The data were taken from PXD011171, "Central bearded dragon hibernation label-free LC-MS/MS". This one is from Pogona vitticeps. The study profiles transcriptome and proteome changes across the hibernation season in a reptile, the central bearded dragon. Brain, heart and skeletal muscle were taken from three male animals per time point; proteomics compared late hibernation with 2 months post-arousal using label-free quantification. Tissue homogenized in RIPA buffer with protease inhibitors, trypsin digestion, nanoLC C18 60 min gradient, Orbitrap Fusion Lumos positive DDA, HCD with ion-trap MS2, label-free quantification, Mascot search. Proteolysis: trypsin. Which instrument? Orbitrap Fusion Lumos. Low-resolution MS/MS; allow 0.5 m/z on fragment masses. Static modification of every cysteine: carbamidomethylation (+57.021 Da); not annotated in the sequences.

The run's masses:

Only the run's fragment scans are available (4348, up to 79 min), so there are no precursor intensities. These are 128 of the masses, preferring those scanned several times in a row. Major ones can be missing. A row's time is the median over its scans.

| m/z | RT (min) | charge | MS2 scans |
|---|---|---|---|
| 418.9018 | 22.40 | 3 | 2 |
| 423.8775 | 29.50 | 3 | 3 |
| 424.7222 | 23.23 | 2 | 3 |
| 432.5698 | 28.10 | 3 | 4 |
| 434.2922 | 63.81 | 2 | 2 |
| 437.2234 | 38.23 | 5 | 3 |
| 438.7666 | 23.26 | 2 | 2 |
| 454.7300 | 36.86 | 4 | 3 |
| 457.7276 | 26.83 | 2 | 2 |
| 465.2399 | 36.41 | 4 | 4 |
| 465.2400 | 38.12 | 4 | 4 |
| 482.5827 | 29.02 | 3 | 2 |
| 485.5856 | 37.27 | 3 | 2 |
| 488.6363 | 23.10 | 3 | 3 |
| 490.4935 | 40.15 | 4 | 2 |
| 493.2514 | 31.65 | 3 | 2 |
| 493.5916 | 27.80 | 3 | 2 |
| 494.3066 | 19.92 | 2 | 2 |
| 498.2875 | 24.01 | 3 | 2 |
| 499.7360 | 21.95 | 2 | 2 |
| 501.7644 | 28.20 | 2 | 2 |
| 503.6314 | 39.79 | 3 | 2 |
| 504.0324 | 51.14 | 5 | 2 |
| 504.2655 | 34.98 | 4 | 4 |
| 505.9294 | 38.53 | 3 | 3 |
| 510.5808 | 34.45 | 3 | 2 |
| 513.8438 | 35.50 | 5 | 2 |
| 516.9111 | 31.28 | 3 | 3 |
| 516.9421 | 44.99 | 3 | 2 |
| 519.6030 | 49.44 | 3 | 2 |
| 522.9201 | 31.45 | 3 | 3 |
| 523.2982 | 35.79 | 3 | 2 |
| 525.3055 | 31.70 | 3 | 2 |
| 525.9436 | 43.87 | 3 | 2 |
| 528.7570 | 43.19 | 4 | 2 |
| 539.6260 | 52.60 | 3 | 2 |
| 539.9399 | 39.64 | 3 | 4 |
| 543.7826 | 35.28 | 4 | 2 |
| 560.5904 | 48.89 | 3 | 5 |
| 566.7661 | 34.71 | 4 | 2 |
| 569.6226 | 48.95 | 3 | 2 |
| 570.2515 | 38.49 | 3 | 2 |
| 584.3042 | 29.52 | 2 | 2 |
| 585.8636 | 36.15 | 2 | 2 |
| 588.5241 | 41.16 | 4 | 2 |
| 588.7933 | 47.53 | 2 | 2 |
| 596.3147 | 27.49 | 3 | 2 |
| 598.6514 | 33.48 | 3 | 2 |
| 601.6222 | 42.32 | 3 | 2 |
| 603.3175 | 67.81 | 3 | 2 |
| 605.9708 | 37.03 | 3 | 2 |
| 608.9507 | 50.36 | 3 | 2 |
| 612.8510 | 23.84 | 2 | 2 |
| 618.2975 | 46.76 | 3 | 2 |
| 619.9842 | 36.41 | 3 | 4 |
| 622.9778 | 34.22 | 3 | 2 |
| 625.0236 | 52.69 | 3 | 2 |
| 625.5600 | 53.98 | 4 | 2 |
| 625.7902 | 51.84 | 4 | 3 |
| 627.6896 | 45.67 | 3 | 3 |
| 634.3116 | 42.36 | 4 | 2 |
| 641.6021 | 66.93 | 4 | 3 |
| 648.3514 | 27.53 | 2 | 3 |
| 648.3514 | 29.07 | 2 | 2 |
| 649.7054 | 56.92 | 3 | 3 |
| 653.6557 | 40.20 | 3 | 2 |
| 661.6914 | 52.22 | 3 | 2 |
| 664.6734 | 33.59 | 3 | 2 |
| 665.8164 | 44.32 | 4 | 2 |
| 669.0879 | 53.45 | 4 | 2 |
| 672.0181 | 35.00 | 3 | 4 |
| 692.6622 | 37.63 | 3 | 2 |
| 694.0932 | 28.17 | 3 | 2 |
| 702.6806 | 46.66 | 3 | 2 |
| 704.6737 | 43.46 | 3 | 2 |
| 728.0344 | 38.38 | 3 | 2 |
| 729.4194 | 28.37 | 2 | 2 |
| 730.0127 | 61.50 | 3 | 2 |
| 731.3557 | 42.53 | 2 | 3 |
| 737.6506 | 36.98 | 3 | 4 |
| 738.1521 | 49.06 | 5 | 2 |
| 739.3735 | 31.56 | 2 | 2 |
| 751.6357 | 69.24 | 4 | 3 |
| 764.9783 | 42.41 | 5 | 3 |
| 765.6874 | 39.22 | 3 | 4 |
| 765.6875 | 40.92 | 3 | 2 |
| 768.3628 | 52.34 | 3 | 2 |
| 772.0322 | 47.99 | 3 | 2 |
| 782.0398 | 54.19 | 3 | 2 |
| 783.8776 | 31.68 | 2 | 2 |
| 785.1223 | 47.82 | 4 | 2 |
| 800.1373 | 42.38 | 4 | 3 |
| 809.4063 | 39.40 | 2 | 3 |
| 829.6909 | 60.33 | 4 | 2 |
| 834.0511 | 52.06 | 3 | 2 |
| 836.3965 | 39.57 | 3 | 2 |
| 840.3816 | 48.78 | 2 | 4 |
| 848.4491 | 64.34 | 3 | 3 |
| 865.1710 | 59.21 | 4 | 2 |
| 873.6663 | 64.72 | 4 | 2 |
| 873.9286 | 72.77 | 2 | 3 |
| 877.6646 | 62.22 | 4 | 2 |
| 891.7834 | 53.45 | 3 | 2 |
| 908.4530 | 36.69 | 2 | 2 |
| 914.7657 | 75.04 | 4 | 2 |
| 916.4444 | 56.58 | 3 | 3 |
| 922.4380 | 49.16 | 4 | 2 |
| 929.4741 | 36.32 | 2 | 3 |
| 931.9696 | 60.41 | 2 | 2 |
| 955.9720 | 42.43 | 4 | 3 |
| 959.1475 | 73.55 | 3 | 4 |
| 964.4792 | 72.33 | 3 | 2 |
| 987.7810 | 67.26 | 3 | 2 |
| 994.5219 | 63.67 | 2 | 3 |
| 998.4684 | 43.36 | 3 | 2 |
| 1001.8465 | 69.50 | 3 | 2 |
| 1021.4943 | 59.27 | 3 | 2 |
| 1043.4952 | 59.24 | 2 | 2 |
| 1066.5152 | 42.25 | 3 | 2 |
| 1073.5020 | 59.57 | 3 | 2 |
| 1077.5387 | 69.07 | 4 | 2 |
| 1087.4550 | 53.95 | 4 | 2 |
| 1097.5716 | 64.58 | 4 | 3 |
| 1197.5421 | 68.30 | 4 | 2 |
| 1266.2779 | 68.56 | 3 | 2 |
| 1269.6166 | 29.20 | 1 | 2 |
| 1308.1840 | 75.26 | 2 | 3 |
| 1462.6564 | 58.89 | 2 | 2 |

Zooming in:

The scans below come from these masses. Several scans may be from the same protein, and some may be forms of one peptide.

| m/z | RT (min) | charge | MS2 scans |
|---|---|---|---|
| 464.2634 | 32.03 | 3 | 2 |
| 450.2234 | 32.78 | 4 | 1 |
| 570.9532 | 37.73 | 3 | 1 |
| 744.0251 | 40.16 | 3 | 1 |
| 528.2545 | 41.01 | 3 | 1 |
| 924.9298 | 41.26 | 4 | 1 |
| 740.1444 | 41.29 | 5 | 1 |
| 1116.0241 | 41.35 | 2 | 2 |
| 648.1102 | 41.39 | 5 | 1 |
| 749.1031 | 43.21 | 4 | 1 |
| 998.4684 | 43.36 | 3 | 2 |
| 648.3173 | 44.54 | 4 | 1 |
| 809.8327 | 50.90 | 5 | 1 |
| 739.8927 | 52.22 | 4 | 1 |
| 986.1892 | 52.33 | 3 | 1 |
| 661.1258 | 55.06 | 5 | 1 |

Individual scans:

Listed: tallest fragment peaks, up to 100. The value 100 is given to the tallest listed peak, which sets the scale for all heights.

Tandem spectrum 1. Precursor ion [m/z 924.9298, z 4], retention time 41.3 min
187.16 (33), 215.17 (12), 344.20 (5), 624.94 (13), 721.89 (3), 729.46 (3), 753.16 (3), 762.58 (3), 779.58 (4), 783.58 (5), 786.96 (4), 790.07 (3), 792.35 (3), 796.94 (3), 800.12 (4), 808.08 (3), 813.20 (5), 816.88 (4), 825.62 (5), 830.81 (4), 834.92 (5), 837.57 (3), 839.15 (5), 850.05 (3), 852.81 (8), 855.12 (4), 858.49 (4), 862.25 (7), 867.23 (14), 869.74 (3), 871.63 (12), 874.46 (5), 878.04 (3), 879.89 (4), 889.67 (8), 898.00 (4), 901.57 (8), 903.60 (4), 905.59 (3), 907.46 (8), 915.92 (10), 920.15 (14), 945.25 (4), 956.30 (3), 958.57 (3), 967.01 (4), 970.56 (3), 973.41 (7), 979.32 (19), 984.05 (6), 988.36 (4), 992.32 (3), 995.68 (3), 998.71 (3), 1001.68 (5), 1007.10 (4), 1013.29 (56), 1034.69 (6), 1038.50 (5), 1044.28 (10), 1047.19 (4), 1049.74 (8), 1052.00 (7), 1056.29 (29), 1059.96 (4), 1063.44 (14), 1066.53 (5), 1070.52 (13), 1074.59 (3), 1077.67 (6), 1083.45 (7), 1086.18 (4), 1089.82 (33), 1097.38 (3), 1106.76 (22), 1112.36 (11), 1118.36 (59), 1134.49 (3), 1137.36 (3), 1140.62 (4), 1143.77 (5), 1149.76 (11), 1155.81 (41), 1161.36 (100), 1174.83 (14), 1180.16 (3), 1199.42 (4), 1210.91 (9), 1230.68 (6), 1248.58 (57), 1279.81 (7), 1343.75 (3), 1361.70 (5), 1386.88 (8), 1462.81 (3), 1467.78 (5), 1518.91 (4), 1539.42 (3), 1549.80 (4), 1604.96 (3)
Candidate: TIESTETYSQHAHSVGGSSSTSTIPICRTSEEEK [99%]
Annotation: b22²⁺ at 1118.36 | y10 at 1248.58 | y19²⁺ or y28³⁺ at 1013.29 | y32-H2O³⁺ at 1155.81 | a2 at 187.16 | y30³⁺ at 1089.82 | y29³⁺ at 1056.29 | y21²⁺ at 1106.76 | y27³⁺ at 979.32 | y20²⁺ at 1063.44 | y22²⁺ at 1174.83 | y10²⁺ or b18³⁺ at 624.94 | b2 at 215.17 | y23²⁺ at 1210.91 | b8-H2O at 907.46 | y26²⁺ at 1386.88 | b3 at 344.20 | y11 at 1361.70 | y8 at 1038.50 | y28²⁺ at 1518.91 | y13 at 1549.80 | b10 at 1140.62 | b21²⁺ at 1074.59 | y12 at 1462.81

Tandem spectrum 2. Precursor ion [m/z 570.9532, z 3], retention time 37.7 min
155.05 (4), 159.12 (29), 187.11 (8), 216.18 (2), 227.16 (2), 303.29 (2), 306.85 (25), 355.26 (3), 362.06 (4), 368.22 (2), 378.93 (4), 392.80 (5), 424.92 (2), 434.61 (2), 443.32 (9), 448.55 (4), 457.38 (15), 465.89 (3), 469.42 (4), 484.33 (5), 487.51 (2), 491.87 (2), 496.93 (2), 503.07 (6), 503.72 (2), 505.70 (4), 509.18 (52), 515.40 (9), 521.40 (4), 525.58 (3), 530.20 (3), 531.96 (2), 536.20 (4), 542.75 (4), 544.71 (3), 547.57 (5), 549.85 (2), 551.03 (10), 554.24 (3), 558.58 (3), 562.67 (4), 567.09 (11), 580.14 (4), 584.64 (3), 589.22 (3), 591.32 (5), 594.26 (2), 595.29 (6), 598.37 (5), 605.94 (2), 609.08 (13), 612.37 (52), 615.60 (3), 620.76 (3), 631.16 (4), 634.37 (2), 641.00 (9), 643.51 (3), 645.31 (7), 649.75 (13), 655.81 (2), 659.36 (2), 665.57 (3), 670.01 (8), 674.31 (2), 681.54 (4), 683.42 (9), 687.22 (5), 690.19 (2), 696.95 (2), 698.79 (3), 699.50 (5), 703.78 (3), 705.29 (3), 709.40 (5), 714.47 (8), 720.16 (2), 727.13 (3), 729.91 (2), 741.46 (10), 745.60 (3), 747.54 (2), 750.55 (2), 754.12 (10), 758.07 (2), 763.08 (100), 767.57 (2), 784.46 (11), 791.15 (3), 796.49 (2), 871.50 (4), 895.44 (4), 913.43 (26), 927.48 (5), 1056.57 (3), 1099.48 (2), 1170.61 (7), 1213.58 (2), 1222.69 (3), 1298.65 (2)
Candidate: SVPEKNEWEPPDRK [99%]
Annotation: y12²⁺ at 763.08 | y12³⁺ at 509.18 | y5 at 612.37 | W immonium at 159.12 | y5²⁺ at 306.85 | y10²⁺ at 649.75 | b7 at 784.46 | y6 at 741.46 | y12-H2O²⁺ at 754.12 | y10-H2O²⁺ at 641.00 | y4 at 515.40 | y11²⁺ at 714.47 | b2 at 187.11 | y9 at 1170.61 | b7²⁺ at 392.80 | y7 at 927.48 | y8 at 1056.57 | y2 at 303.29 | y10 at 1298.65 | b9 at 1099.48

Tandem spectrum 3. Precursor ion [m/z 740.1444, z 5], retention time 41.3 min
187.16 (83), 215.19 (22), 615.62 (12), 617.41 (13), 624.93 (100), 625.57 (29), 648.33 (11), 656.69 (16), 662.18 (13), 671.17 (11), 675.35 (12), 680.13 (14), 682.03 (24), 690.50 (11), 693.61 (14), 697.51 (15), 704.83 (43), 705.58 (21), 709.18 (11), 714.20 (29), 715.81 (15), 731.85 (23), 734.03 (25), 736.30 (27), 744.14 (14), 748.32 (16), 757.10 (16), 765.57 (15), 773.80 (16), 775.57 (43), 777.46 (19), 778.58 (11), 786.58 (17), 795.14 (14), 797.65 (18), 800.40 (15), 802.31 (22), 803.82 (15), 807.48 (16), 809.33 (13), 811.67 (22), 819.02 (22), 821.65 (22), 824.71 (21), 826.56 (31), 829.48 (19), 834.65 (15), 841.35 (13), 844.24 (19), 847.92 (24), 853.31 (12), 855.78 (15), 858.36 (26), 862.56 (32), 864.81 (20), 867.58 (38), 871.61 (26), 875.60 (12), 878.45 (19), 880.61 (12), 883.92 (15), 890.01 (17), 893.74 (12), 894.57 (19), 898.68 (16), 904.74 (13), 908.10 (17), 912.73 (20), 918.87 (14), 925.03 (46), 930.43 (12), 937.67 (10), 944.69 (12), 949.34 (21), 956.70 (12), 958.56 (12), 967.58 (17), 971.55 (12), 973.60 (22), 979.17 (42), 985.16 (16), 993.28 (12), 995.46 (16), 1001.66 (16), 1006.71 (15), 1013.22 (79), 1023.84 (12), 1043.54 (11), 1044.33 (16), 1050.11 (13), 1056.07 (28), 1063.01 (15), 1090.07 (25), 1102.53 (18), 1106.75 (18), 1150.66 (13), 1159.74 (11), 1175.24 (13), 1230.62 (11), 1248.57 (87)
The same neutral mass as scan 1, at another charge and at about the same time. The peaks in common include scan 1's b2, y10, y20²⁺, y21²⁺, y22²⁺ and y27³⁺.
Candidate: TIESTETYSQHAHSVGGSSSTSTIPICRTSEEEK [99%]
Annotation: y10²⁺ or b18³⁺ at 624.93 | y10 at 1248.57 | a2 at 187.16 | y19²⁺ or y28³⁺ at 1013.22 | y26³⁺ at 925.03 | y13²⁺ at 775.57 | y27³⁺ at 979.17 | b2 at 215.19 | y7 at 878.45 | y21²⁺ at 1106.75 | y18²⁺ at 985.16 | y20²⁺ at 1063.01 | y22²⁺ at 1175.24 | y17²⁺ at 956.70 | b17²⁺ at 893.74 | y10-H2O at 1230.62

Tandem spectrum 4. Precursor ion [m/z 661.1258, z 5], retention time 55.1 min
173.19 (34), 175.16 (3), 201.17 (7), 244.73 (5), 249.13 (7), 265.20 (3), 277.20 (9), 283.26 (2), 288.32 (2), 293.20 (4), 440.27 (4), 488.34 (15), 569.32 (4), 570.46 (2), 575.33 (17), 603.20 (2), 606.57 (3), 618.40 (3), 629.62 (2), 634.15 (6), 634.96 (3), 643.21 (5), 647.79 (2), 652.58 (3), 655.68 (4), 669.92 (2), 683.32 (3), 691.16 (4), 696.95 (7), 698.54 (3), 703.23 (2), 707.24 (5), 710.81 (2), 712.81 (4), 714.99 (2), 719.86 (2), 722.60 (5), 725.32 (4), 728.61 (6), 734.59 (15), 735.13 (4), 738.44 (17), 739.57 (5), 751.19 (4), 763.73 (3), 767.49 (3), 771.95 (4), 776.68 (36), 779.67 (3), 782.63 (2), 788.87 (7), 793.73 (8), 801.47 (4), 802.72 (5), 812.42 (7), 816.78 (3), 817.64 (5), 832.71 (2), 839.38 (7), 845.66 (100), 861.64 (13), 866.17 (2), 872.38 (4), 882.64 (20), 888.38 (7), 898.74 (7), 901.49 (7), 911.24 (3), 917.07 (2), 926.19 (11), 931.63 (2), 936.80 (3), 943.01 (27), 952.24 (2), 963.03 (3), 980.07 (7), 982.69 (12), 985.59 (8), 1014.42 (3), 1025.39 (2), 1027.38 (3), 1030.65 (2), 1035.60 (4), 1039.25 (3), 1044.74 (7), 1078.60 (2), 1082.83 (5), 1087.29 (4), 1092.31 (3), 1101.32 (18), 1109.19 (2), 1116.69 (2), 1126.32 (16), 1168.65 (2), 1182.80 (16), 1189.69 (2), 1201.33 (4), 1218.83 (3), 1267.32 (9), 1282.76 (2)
Candidate: SIFEYEPGKSSILEHERPTSLYYSPTDR [99%]
Annotation: a2 at 173.19 | b19²⁺ at 1101.32 | y5 at 575.33 | y6 at 738.44 | y19²⁺ at 1126.32 | y4 at 488.34 | b19³⁺ at 734.59 | y14²⁺ at 861.64 | y16²⁺ at 982.69 | y15²⁺ at 926.19 | y22²⁺ at 1267.32 | y7 at 901.49 | b2 at 201.17 | y6 13C at 739.57 | y21²⁺ at 1218.83 | y1 at 175.16

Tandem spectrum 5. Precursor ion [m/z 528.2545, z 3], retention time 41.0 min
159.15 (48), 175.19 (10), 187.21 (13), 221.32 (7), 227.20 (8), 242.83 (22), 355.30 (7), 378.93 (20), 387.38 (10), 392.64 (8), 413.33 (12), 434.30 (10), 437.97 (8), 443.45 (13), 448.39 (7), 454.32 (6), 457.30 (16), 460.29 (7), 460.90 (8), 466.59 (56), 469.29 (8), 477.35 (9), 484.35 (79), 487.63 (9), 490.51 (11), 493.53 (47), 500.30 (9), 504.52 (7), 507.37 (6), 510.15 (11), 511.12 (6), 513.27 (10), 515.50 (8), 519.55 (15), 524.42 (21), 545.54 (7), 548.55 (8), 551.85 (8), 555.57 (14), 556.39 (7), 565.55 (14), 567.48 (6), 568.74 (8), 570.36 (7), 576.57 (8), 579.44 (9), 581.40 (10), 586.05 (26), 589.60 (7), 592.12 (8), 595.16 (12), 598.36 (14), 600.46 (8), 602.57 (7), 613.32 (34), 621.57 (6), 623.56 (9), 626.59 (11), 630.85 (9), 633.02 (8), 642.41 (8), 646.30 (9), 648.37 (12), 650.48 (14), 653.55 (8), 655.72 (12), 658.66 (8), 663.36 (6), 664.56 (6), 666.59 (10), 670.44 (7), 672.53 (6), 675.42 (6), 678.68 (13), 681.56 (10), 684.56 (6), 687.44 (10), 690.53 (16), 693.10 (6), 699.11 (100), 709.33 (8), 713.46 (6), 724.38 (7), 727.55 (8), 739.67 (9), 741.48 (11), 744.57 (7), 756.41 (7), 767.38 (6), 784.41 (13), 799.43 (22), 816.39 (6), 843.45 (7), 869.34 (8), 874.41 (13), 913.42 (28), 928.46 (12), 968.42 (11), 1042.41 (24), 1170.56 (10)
Compared with scan 2, the neutral mass is about 128.10 Da lighter. Recurring here: scan 2's b2, b7 and b7²⁺. Shifted by that mass, divided by the ion's charge: scan 2's y2 to 175.19 (y1 here), y4 to 387.38 (y3 here), y5 to 484.35 (y4 here), y5²⁺ to 242.83 (y4²⁺ here), y6 to 613.32 (y5 here).
Candidate: SVPEKNEWEPPDR [99%]
Annotation: y11²⁺ at 699.11 | y4 at 484.35 | y11³⁺ at 466.59 | W immonium at 159.15 | y5 at 613.32 | y9²⁺ at 586.05 | y8 at 1042.41 | y4²⁺ at 242.83 | y6 at 799.43 | y10²⁺ at 650.48 | b7 at 784.41 | b2 at 187.21 | b4 at 413.33 | y7 at 928.46 | y3 at 387.38 | y1 at 175.19 | y9 at 1170.56 | b7²⁺ at 392.64 | b7-NH3 at 767.38

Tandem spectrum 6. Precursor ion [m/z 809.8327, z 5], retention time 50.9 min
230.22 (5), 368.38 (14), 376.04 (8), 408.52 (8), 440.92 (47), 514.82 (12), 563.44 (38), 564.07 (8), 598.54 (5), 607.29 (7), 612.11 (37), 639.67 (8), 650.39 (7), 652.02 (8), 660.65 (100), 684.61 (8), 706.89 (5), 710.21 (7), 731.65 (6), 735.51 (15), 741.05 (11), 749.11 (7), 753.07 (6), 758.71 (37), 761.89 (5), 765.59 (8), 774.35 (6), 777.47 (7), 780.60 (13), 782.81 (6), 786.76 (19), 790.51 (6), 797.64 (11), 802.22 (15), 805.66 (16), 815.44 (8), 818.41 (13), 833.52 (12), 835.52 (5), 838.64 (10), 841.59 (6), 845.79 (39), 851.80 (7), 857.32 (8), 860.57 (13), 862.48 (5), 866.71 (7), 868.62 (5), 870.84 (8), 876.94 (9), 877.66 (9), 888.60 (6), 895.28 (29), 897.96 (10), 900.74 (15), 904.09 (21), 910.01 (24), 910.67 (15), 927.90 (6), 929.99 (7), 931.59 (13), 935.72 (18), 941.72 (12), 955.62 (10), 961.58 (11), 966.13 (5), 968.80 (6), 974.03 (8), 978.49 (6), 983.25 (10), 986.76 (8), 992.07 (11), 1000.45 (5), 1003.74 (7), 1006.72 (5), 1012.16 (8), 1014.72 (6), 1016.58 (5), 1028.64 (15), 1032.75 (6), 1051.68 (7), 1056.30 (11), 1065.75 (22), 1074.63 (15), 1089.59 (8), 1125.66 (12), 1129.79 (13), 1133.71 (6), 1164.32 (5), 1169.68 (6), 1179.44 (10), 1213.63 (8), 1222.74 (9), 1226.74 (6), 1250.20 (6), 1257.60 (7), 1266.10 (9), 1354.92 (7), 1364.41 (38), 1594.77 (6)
Candidate: TQTYRPLTKSTSDNGTETFKVSSPVPPPPPVPPIRPR [99%]
Annotation: y12²⁺ at 660.65 | y16²⁺ at 845.79 | y10²⁺ at 563.44 | y14²⁺ at 758.71 | y11²⁺ at 612.11 | y17²⁺ at 895.28 | y6 at 735.51 | y15²⁺ at 802.22 | y9 at 1028.64 | y6²⁺ at 368.38 | y23³⁺ at 818.41 | y8 at 931.59 | b7 at 860.57 | y9²⁺ at 514.82 | y10 at 1125.66 | b8 at 961.58 | b14²⁺ at 797.64 | b23²⁺ at 1266.10 | y11 at 1222.74 | b9 at 1089.59 | b5 at 650.39 | y23²⁺ at 1226.74 | y19²⁺ at 1032.75 | b2 at 230.22

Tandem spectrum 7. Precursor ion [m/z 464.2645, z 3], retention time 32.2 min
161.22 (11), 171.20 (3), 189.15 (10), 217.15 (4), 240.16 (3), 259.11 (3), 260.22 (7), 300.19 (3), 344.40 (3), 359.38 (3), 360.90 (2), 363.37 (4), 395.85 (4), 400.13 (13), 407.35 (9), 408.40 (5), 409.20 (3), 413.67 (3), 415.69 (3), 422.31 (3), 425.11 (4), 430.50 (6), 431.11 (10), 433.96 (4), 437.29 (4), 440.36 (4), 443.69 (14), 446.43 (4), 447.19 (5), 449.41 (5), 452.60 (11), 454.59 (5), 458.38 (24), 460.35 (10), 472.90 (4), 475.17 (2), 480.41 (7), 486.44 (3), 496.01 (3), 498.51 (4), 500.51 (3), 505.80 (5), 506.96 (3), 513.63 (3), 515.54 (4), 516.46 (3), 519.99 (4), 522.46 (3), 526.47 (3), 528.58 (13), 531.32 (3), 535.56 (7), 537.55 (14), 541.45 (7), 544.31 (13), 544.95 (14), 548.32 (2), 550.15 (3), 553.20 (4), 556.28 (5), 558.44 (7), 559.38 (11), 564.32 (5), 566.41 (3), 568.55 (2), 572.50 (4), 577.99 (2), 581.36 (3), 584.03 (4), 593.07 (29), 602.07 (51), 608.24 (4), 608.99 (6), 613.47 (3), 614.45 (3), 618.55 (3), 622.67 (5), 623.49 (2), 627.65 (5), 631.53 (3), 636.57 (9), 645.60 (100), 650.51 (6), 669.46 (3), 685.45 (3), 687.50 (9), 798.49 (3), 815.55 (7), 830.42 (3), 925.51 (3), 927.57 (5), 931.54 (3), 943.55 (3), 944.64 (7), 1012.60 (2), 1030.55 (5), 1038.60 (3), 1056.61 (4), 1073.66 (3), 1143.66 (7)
Candidate: TSEEEKKVTVIK [99%]
Annotation: y11²⁺ at 645.60 | y10²⁺ at 602.07 | y10-H2O²⁺ at 593.07 | precursor-H2O³⁺ at 458.38 | y9²⁺ at 537.55 | y9-H2O²⁺ at 528.58 | a2 at 161.22 | y5 at 559.38 | b2 at 189.15 | y4 at 460.35 | y11-H2O²⁺ at 636.57 | y6 at 687.50 | y2 at 260.22 | y7 at 815.55 | y8 at 944.64 | b4 at 447.19 | y9 at 1073.66 | y3 at 359.38 | b8 at 931.54

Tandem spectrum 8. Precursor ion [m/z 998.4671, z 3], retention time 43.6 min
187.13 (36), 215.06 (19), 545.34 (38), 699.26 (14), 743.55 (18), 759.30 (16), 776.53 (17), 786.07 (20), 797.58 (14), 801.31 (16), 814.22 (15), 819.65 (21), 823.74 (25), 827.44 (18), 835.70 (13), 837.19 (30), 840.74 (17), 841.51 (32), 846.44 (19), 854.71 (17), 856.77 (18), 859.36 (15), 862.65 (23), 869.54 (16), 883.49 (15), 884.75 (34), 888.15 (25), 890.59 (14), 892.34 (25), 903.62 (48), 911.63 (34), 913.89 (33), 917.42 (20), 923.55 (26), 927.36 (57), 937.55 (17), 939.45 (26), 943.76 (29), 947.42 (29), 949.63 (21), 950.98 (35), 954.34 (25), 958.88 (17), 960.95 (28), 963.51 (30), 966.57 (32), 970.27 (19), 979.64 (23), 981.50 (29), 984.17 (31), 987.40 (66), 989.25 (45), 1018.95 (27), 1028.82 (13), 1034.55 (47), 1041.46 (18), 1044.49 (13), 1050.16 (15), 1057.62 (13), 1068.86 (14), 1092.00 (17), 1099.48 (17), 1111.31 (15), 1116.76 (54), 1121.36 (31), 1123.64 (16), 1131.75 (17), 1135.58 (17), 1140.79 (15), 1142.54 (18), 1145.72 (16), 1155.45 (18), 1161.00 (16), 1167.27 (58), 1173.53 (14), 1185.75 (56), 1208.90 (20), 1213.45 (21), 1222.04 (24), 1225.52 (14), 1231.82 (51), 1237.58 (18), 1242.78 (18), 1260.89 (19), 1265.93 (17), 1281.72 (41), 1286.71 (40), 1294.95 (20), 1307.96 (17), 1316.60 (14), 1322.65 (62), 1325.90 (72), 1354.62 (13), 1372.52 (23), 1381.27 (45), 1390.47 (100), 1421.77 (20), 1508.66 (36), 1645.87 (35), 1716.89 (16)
Compared with scan 3, this peptide measures about 703.31 Da lighter. Recurring here: that scan's b2. Shifted by that mass, divided by the ion's charge: scan 3's y10 to 545.34 (y4 here), y22²⁺ to 823.74 (y16²⁺ here).
Candidate: TIESTETYSQHAHSVGGSSSTSTIPICR [99%]
Annotation: y26²⁺ at 1390.47 | y25²⁺ at 1325.90 | y13 at 1322.65 | y22²⁺ at 1167.27 | y18²⁺ or y26³⁺ at 927.36 | y21²⁺ at 1116.76 | y23²⁺ at 1231.82 | y9 at 1034.55 | y4 at 545.34 | y15 at 1508.66 | a2 at 187.13 | y16 at 1645.87 | y8 at 947.42 | y16²⁺ at 823.74 | y14 at 1421.77 | b2 at 215.06 | y7 at 846.44 | b13²⁺ at 743.55 | b15-H2O²⁺ at 827.44 | y6 at 759.30 | y17 at 1716.89

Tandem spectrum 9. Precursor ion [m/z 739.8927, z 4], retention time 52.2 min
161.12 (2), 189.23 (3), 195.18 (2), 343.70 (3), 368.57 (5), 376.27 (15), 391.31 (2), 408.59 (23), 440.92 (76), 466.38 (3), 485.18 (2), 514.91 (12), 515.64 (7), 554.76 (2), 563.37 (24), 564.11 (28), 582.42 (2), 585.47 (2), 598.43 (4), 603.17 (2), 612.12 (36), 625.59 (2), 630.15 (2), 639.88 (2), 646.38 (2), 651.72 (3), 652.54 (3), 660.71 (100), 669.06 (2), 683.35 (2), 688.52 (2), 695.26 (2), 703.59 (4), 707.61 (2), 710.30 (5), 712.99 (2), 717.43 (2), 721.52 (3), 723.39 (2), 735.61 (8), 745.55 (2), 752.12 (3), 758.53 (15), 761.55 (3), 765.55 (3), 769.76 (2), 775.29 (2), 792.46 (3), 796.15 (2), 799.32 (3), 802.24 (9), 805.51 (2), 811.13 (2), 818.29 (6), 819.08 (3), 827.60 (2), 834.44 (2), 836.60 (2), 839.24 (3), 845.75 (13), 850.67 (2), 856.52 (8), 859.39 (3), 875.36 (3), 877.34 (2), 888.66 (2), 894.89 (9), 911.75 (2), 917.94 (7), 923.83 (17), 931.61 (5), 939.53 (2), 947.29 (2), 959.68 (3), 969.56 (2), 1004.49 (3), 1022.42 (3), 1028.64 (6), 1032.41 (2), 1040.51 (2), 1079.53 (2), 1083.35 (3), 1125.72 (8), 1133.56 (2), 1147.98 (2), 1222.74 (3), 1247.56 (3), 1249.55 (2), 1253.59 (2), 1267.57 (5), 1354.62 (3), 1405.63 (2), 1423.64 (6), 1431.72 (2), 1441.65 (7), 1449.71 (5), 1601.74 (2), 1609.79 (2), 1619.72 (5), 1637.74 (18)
Compared with scan 6, this peptide measures about 1088.59 Da lighter. Recurring here: scan 6's y10, y10²⁺, y11, y11²⁺, y12²⁺, y14²⁺, y15²⁺ and y16²⁺. Moved by the same mass, divided by the ion's charge: scan 6's b23²⁺ to 721.52 (b14²⁺ here).
Candidate: STSDNGTETFKVSSPVPPPPPVPPIRPR [99%]
Annotation: y12²⁺ at 660.71 | y11²⁺ at 612.12 | y16³⁺ at 564.11 | y10²⁺ at 563.37 | b16 at 1637.74 | y26³⁺ at 923.83 | y14²⁺ at 758.53 | y16²⁺ at 845.75 | y9²⁺ at 514.91 | y15²⁺ at 802.24 | y17²⁺ or y25³⁺ at 894.89 | y10 at 1125.72 | y24³⁺ at 856.52 | b14 at 1441.65 | y9 at 1028.64 | b14-H2O at 1423.64 | b12 at 1267.57 | y8 at 931.61 | b16-H2O at 1619.72 | b13 at 1354.62 | y11 at 1222.74 | y20²⁺ at 1083.35 | y8²⁺ at 466.38 | b14²⁺ at 721.52 | b10-H2O at 1022.42 | b9-H2O at 875.36 | b2 at 189.23 | a2 at 161.12 | b8-NH3 at 775.29 | y6-H2O at 717.43 | b15²⁺ at 769.76 | b10 at 1040.51

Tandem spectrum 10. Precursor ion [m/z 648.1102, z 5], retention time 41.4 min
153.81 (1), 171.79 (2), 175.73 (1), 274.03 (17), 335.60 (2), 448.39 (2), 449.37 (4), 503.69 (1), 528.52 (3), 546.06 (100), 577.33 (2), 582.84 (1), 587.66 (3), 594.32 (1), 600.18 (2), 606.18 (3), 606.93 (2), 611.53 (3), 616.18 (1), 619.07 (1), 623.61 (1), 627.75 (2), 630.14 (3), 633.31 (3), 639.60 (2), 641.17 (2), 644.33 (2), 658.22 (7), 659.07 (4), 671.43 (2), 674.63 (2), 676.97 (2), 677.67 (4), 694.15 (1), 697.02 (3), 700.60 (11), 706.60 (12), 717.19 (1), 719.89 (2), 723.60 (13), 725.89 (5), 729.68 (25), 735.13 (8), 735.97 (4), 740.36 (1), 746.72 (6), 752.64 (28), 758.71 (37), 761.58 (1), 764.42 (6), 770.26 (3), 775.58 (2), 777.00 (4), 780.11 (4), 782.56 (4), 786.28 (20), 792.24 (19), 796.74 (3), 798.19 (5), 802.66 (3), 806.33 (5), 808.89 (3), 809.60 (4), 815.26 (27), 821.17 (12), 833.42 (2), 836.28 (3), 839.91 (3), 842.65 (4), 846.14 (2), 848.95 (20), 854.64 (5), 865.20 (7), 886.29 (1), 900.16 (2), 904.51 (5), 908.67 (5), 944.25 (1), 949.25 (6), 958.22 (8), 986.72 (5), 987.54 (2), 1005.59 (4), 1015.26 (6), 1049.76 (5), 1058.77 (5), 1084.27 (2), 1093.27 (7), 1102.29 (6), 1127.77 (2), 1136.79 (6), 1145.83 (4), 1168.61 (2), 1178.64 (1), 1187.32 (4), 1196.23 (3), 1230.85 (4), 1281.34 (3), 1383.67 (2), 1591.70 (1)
Candidate: SRTIESTETYSQHAHSVGGSSSTSTIPICR [99%]
Annotation: b21³⁺ at 735.13 | b17²⁺ at 958.22 | b15²⁺ at 865.20 | b19²⁺ at 1015.26 | b21²⁺ at 1102.29 | b16²⁺ at 908.67 | b18²⁺ at 986.72 | b8 at 904.51 | b20²⁺ at 1058.77 | b9 at 1005.59 | b23²⁺ at 1196.23 | b12 at 1383.67 | b7 at 775.58 | y3 at 448.39

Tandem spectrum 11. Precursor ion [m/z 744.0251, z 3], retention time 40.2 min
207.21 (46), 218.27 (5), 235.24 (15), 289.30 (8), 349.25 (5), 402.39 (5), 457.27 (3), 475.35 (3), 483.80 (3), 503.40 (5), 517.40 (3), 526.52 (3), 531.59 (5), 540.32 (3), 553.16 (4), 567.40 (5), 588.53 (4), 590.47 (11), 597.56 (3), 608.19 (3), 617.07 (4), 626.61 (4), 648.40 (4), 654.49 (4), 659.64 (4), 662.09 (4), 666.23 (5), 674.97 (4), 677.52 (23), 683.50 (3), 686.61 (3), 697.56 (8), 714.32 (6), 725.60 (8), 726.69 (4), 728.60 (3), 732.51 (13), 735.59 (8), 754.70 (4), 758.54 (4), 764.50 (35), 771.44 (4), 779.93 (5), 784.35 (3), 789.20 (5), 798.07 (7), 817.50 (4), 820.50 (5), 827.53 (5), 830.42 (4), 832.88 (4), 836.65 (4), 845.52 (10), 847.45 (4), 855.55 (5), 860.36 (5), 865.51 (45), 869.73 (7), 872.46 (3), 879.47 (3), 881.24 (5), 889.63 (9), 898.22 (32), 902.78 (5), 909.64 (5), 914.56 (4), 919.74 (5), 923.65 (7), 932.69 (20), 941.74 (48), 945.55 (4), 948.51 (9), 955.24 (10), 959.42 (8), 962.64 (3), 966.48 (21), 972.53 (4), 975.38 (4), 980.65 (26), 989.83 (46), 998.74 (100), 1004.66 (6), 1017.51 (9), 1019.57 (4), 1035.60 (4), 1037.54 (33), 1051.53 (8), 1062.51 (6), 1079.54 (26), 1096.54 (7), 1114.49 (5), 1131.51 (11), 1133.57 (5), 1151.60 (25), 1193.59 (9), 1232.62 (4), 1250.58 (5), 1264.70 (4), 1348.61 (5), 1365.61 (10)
Candidate: SFNSGSRETLNGDTSSSTLAAK [99%]
Annotation: y20²⁺ at 998.74 | y19²⁺ at 941.74 | a2 at 207.21 | y9 at 865.51 | y8 at 764.50 | y11 at 1037.54 | y18²⁺ at 898.22 | y10 at 980.65 | b10 at 1079.54 | y12 at 1151.60 | y7 at 677.52 | b9 at 966.48 | y19-H2O²⁺ at 932.69 | b2 at 235.24 | y6 at 590.47 | b13 at 1365.61 | b11 at 1193.59 | b9-H2O at 948.51 | y3 at 289.30 | b10-NH3 at 1062.51 | y4 at 402.39 | y5 at 503.40 | y2 at 218.27 | b3 at 349.25 | b12 at 1250.58 | b12-H2O at 1232.62 | y13 at 1264.70

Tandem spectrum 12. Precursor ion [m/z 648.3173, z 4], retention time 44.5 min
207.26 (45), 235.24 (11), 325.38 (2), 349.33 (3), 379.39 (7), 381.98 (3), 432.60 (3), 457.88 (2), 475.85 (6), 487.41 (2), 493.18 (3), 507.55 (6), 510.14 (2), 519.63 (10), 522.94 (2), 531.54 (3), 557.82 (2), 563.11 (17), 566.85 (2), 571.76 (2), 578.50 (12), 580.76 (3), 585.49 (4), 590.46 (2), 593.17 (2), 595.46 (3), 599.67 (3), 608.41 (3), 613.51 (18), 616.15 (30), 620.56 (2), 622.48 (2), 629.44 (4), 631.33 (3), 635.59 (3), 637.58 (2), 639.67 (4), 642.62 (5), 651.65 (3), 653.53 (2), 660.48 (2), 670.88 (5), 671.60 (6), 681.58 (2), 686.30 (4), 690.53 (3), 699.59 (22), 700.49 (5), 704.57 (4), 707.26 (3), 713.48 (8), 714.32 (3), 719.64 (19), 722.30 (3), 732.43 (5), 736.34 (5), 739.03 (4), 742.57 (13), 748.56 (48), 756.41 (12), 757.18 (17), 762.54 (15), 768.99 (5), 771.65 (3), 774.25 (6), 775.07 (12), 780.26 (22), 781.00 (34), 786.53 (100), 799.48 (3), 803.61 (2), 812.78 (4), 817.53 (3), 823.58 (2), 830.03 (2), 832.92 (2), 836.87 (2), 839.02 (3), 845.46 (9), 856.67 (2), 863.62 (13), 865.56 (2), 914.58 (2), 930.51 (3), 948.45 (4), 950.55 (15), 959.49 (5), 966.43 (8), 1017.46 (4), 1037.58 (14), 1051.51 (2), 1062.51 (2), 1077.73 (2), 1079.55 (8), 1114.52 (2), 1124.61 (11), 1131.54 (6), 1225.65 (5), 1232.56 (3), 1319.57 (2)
Relative to scan 11, the neutral mass is about 360.19 Da heavier. The peaks in common include that scan's b2, b3, b9 and b10. Shifted by that mass: scan 11's y2 to 578.50 (y5 here), y4 to 762.54 (y7 here), y6 to 950.55 (y9 here), y7 to 1037.58 (y10 here), y8 to 1124.61 (y11 here).
Candidate: SFNSGSRETLNGDTSSSTLAAKGFR [99%]
Annotation: y23³⁺ at 786.53 | a2 at 207.26 | y14²⁺ at 699.59 | y12²⁺ at 613.51 | b23³⁺ at 757.18 | y11²⁺ or b6-NH3 at 563.11 | y7 at 762.54 | y9 at 950.55 | y10 at 1037.58 | y8 or y17²⁺ at 863.62 | y5 at 578.50 | y15²⁺ at 756.41 | y11 at 1124.61 | b2 at 235.24 | y10²⁺ at 519.63 | y8-H2O at 845.46 | b9 at 966.43 | b10 at 1079.55 | y3 at 379.39 | y13²⁺ at 670.88 | b7 at 736.34 | y12 at 1225.65 | b9-H2O at 948.45 | b3 at 349.33 | b12-H2O at 1232.56 | b5 at 493.18 | b10-NH3 at 1062.51

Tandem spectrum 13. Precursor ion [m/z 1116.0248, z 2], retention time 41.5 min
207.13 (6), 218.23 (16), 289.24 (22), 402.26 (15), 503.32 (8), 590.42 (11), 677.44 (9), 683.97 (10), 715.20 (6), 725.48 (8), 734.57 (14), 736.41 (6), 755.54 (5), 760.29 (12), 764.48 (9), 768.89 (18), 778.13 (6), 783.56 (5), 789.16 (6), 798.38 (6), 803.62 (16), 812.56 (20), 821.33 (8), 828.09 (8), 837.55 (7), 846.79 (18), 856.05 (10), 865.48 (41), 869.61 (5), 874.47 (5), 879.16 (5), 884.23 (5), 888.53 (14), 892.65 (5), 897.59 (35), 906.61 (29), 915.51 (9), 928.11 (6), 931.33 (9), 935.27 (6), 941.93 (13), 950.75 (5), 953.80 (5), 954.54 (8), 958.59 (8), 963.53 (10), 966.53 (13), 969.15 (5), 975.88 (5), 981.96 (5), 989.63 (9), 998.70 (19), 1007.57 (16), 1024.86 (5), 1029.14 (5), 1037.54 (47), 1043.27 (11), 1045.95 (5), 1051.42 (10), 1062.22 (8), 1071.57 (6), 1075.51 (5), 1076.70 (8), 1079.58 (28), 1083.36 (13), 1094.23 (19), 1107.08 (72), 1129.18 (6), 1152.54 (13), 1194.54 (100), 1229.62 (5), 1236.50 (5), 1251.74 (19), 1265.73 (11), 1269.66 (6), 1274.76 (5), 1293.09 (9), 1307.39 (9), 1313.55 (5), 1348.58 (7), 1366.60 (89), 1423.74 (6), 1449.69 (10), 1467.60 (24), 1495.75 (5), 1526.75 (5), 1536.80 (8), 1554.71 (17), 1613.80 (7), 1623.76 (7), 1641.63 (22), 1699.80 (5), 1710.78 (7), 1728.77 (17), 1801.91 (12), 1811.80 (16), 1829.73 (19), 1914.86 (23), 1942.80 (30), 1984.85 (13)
Relative to scan 11, the neutral mass is about 0.98 Da heavier. The peaks in common include scan 11's y3, y4, y5, y6, y7, y8, y11 and y19²⁺.
Candidate: SFNSGSRETLN[Deamidated]GDTSSSTLAAK [99%]
Annotation: b11 at 1194.54 | y14 or b13 at 1366.60 | precursor-H2O²⁺ at 1107.08 | y11 at 1037.54 | y9 or b8 at 865.48 | b19 at 1942.80 | b10 at 1079.58 | b14 at 1467.60 | a19 at 1914.86 | y3 at 289.24 | b16 at 1641.63 | b18 at 1829.73 | b12 at 1251.74 | b15 at 1554.71 | b17 at 1728.77 | b18-H2O at 1811.80 | y2 at 218.23 | b20²⁺ at 1007.57 | y4 at 402.26 | b14²⁺ at 734.57 | y19²⁺ at 941.93 | y12 at 1152.54 | b9 at 966.53 | y13 at 1265.73 | y6 at 590.42 | b21²⁺ at 1043.27 | y14²⁺ or b13²⁺ at 683.97 | b14-H2O at 1449.69 | a10 at 1051.42 | b18²⁺ at 915.51 | y8 at 764.48 | y7 at 677.44 | y5 at 503.32 | b15-H2O at 1536.80 | a8 at 837.55 | b16-H2O at 1623.76 | a16 at 1613.80 | b17-H2O at 1710.78 | b7 at 736.41 | a2 at 207.13 | a15 at 1526.75 | y15 at 1495.75

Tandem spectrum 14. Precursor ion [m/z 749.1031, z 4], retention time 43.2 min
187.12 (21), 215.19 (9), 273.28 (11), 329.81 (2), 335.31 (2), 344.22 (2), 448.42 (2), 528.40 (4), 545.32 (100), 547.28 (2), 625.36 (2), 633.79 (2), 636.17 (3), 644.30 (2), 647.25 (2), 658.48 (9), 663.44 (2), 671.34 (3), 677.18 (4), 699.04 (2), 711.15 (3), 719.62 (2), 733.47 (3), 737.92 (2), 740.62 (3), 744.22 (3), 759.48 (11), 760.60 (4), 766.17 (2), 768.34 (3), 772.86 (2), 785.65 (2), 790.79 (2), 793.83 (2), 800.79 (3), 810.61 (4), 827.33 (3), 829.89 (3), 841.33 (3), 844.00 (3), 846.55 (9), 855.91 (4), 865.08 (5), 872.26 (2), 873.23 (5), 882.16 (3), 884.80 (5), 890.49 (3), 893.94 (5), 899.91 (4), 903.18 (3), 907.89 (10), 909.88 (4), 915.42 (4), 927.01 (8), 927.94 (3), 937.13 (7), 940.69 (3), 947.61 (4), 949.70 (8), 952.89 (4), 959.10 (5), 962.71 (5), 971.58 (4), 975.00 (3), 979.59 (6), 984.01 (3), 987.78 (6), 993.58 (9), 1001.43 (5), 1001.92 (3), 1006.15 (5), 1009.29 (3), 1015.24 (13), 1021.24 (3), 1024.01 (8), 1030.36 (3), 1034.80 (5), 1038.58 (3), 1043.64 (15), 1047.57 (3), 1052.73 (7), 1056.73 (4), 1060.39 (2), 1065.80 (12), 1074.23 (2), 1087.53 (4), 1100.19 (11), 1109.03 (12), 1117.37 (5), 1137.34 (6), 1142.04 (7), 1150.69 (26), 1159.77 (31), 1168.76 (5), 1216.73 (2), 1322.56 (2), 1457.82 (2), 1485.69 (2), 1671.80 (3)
Same neutral mass as scan 8, in a different charge state and at about the same time. Recurring here: that scan's b2, y4, y6, y7 and y8.
Candidate: TIESTETYSQHAHSVGGSSSTSTIPICR [99%]
Annotation: y4 at 545.32 | b23-H2O²⁺ at 1159.77 | a2 at 187.12 | b20-H2O²⁺ at 1015.24 | b21-H2O²⁺ at 1065.80 | b22-H2O²⁺ at 1109.03 | y6 at 759.48 | y4²⁺ at 273.28 | y7 at 846.55 | y5 at 658.48 | b2 at 215.19 | b20²⁺ at 1024.01 | b18²⁺ at 937.13 | b23²⁺ at 1168.76 | b16²⁺ at 865.08 | y8 at 947.61 | y6 13C at 760.60 | b15 at 1671.80 | y3 at 448.42 | b3 at 344.22 | b13 at 1485.69 | y2 at 335.31

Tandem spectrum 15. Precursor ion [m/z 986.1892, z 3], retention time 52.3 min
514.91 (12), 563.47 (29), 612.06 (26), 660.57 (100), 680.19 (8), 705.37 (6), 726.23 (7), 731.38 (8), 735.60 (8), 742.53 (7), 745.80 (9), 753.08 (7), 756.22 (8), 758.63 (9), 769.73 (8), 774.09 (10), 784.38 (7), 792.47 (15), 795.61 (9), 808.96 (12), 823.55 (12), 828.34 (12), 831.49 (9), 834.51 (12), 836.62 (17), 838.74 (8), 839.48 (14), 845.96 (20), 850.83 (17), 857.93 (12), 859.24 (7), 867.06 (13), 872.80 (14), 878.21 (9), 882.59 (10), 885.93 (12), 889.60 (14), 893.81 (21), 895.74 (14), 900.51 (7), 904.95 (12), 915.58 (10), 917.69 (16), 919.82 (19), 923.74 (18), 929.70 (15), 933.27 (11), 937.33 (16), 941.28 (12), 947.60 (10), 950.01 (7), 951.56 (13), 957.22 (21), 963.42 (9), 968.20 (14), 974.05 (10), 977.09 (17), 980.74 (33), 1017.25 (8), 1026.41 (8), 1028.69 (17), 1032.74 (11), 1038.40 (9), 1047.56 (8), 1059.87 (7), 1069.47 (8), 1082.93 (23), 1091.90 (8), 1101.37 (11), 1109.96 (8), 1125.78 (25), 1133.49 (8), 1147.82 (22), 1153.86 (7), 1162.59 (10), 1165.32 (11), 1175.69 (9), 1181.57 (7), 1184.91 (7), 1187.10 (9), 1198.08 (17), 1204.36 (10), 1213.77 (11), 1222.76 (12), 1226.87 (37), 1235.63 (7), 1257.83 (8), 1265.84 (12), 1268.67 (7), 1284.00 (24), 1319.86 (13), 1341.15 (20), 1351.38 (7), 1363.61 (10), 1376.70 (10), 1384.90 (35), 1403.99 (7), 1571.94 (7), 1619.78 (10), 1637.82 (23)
The same neutral mass as scan 9, at another charge and at about the same time. The peaks in common include scan 9's b16, y9, y10, y11, y11²⁺, y12²⁺ and y14²⁺.
Candidate: STSDNGTETFKVSSPVPPPPPVPPIRPR [99%]
Annotation: y12²⁺ at 660.57 | y23²⁺ at 1226.87 | y26²⁺ at 1384.90 | y11²⁺ at 612.06 | y10 at 1125.78 | y24²⁺ at 1284.00 | b16 at 1637.82 | y21²⁺ at 1147.82 | y25²⁺ at 1341.15 | y9 at 1028.69 | b8 at 792.47 | y12 at 1319.86 | y11 at 1222.76 | y7 at 834.51 | y19²⁺ at 1032.74 | y14²⁺ at 758.63 | y6 at 735.60

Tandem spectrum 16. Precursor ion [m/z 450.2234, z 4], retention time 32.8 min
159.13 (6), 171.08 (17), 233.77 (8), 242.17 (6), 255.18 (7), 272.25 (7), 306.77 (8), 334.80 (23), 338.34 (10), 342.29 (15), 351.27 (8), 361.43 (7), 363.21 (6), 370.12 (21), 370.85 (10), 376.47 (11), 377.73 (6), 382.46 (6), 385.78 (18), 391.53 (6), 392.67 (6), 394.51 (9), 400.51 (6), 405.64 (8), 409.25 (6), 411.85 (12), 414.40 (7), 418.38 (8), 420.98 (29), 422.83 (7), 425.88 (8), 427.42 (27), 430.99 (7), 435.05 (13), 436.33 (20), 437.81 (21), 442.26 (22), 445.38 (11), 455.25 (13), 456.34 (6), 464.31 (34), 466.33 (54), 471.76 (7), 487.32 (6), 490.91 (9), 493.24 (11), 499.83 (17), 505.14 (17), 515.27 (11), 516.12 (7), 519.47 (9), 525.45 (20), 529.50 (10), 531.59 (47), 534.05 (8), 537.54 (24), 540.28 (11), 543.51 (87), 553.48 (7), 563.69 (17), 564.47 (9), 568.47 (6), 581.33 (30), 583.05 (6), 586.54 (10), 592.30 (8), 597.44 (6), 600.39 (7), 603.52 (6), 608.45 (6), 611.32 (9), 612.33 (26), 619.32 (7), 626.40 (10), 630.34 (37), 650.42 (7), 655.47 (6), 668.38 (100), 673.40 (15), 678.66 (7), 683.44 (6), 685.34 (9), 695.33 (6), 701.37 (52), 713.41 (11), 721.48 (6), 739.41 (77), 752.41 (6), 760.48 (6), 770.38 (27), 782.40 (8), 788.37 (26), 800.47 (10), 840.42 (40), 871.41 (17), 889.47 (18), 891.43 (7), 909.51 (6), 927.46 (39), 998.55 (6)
Candidate: GLDRPSSSASTASDYRK [99%]
Annotation: y5 at 668.38 | y10²⁺ at 543.51 | y6 at 739.41 | y3 at 466.33 | y7 at 840.42 | y8 at 927.46 | y12²⁺ at 630.34 | y8²⁺ at 464.31 | y4 at 581.33 | y7²⁺ or y12³⁺ at 420.98 | b9-H2O²⁺ at 427.42 | y5²⁺ at 334.80 | b4 at 442.26 | b9²⁺ at 436.33 | b2 at 171.08 | b9 at 871.41 | y9²⁺ at 499.83 | b7 at 713.41 | b8 at 800.47 | b6 at 626.40 | a7 at 685.34 | y3²⁺ at 233.77 | b8-H2O at 782.40 | y5-H2O at 650.42 | y9 at 998.55 | y6-H2O at 721.48 | b7-H2O at 695.33 | y8-H2O at 909.51

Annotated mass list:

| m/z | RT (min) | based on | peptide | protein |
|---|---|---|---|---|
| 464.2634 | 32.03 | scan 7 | TSEEEKKVTVIK | SORBS2 |
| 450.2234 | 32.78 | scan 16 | GLDRPSSSASTASDYRK | SORBS2 |
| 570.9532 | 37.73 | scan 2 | SVPEKNEWEPPDRK | SORBS2 |
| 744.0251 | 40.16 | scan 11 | SFNSGSRETLNGDTSSSTLAAK | SORBS2 |
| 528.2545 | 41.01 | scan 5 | SVPEKNEWEPPDR | SORBS2 |
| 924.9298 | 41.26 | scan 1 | TIESTETYSQHAHSVGGSSSTSTIPICRTSEEEK | SORBS2 |
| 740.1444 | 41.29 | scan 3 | TIESTETYSQHAHSVGGSSSTSTIPICRTSEEEK | SORBS2 |
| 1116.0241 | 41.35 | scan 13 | SFNSGSRETLN[Deamidated]GDTSSSTLAAK | SORBS2 |
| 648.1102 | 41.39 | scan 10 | SRTIESTETYSQHAHSVGGSSSTSTIPICR | SORBS2 |
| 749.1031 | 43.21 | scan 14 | TIESTETYSQHAHSVGGSSSTSTIPICR | SORBS2 |
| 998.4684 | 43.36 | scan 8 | TIESTETYSQHAHSVGGSSSTSTIPICR | SORBS2 |
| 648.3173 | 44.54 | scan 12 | SFNSGSRETLNGDTSSSTLAAKGFR | SORBS2 |
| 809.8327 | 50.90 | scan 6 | TQTYRPLTKSTSDNGTETFKVSSPVPPPPPVPPIRPR | SORBS2 |
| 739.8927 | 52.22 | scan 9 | STSDNGTETFKVSSPVPPPPPVPPIRPR | SORBS2 |
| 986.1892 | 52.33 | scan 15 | STSDNGTETFKVSSPVPPPPPVPPIRPR | SORBS2 |
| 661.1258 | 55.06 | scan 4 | SIFEYEPGKSSILEHERPTSLYYSPTDR | a variant or close relative of SORBS2 |

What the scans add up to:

- Scans 1, 2, 3, 4, 5, 6, 7, 8, 9, 10, 11, 12, 13, 14, 15 and 16: 12 peptides of Sorbin and SH3 domain-containing protein 2 isoform X1 (SORBS2, A0ABM5GIG9) or of its close relatives.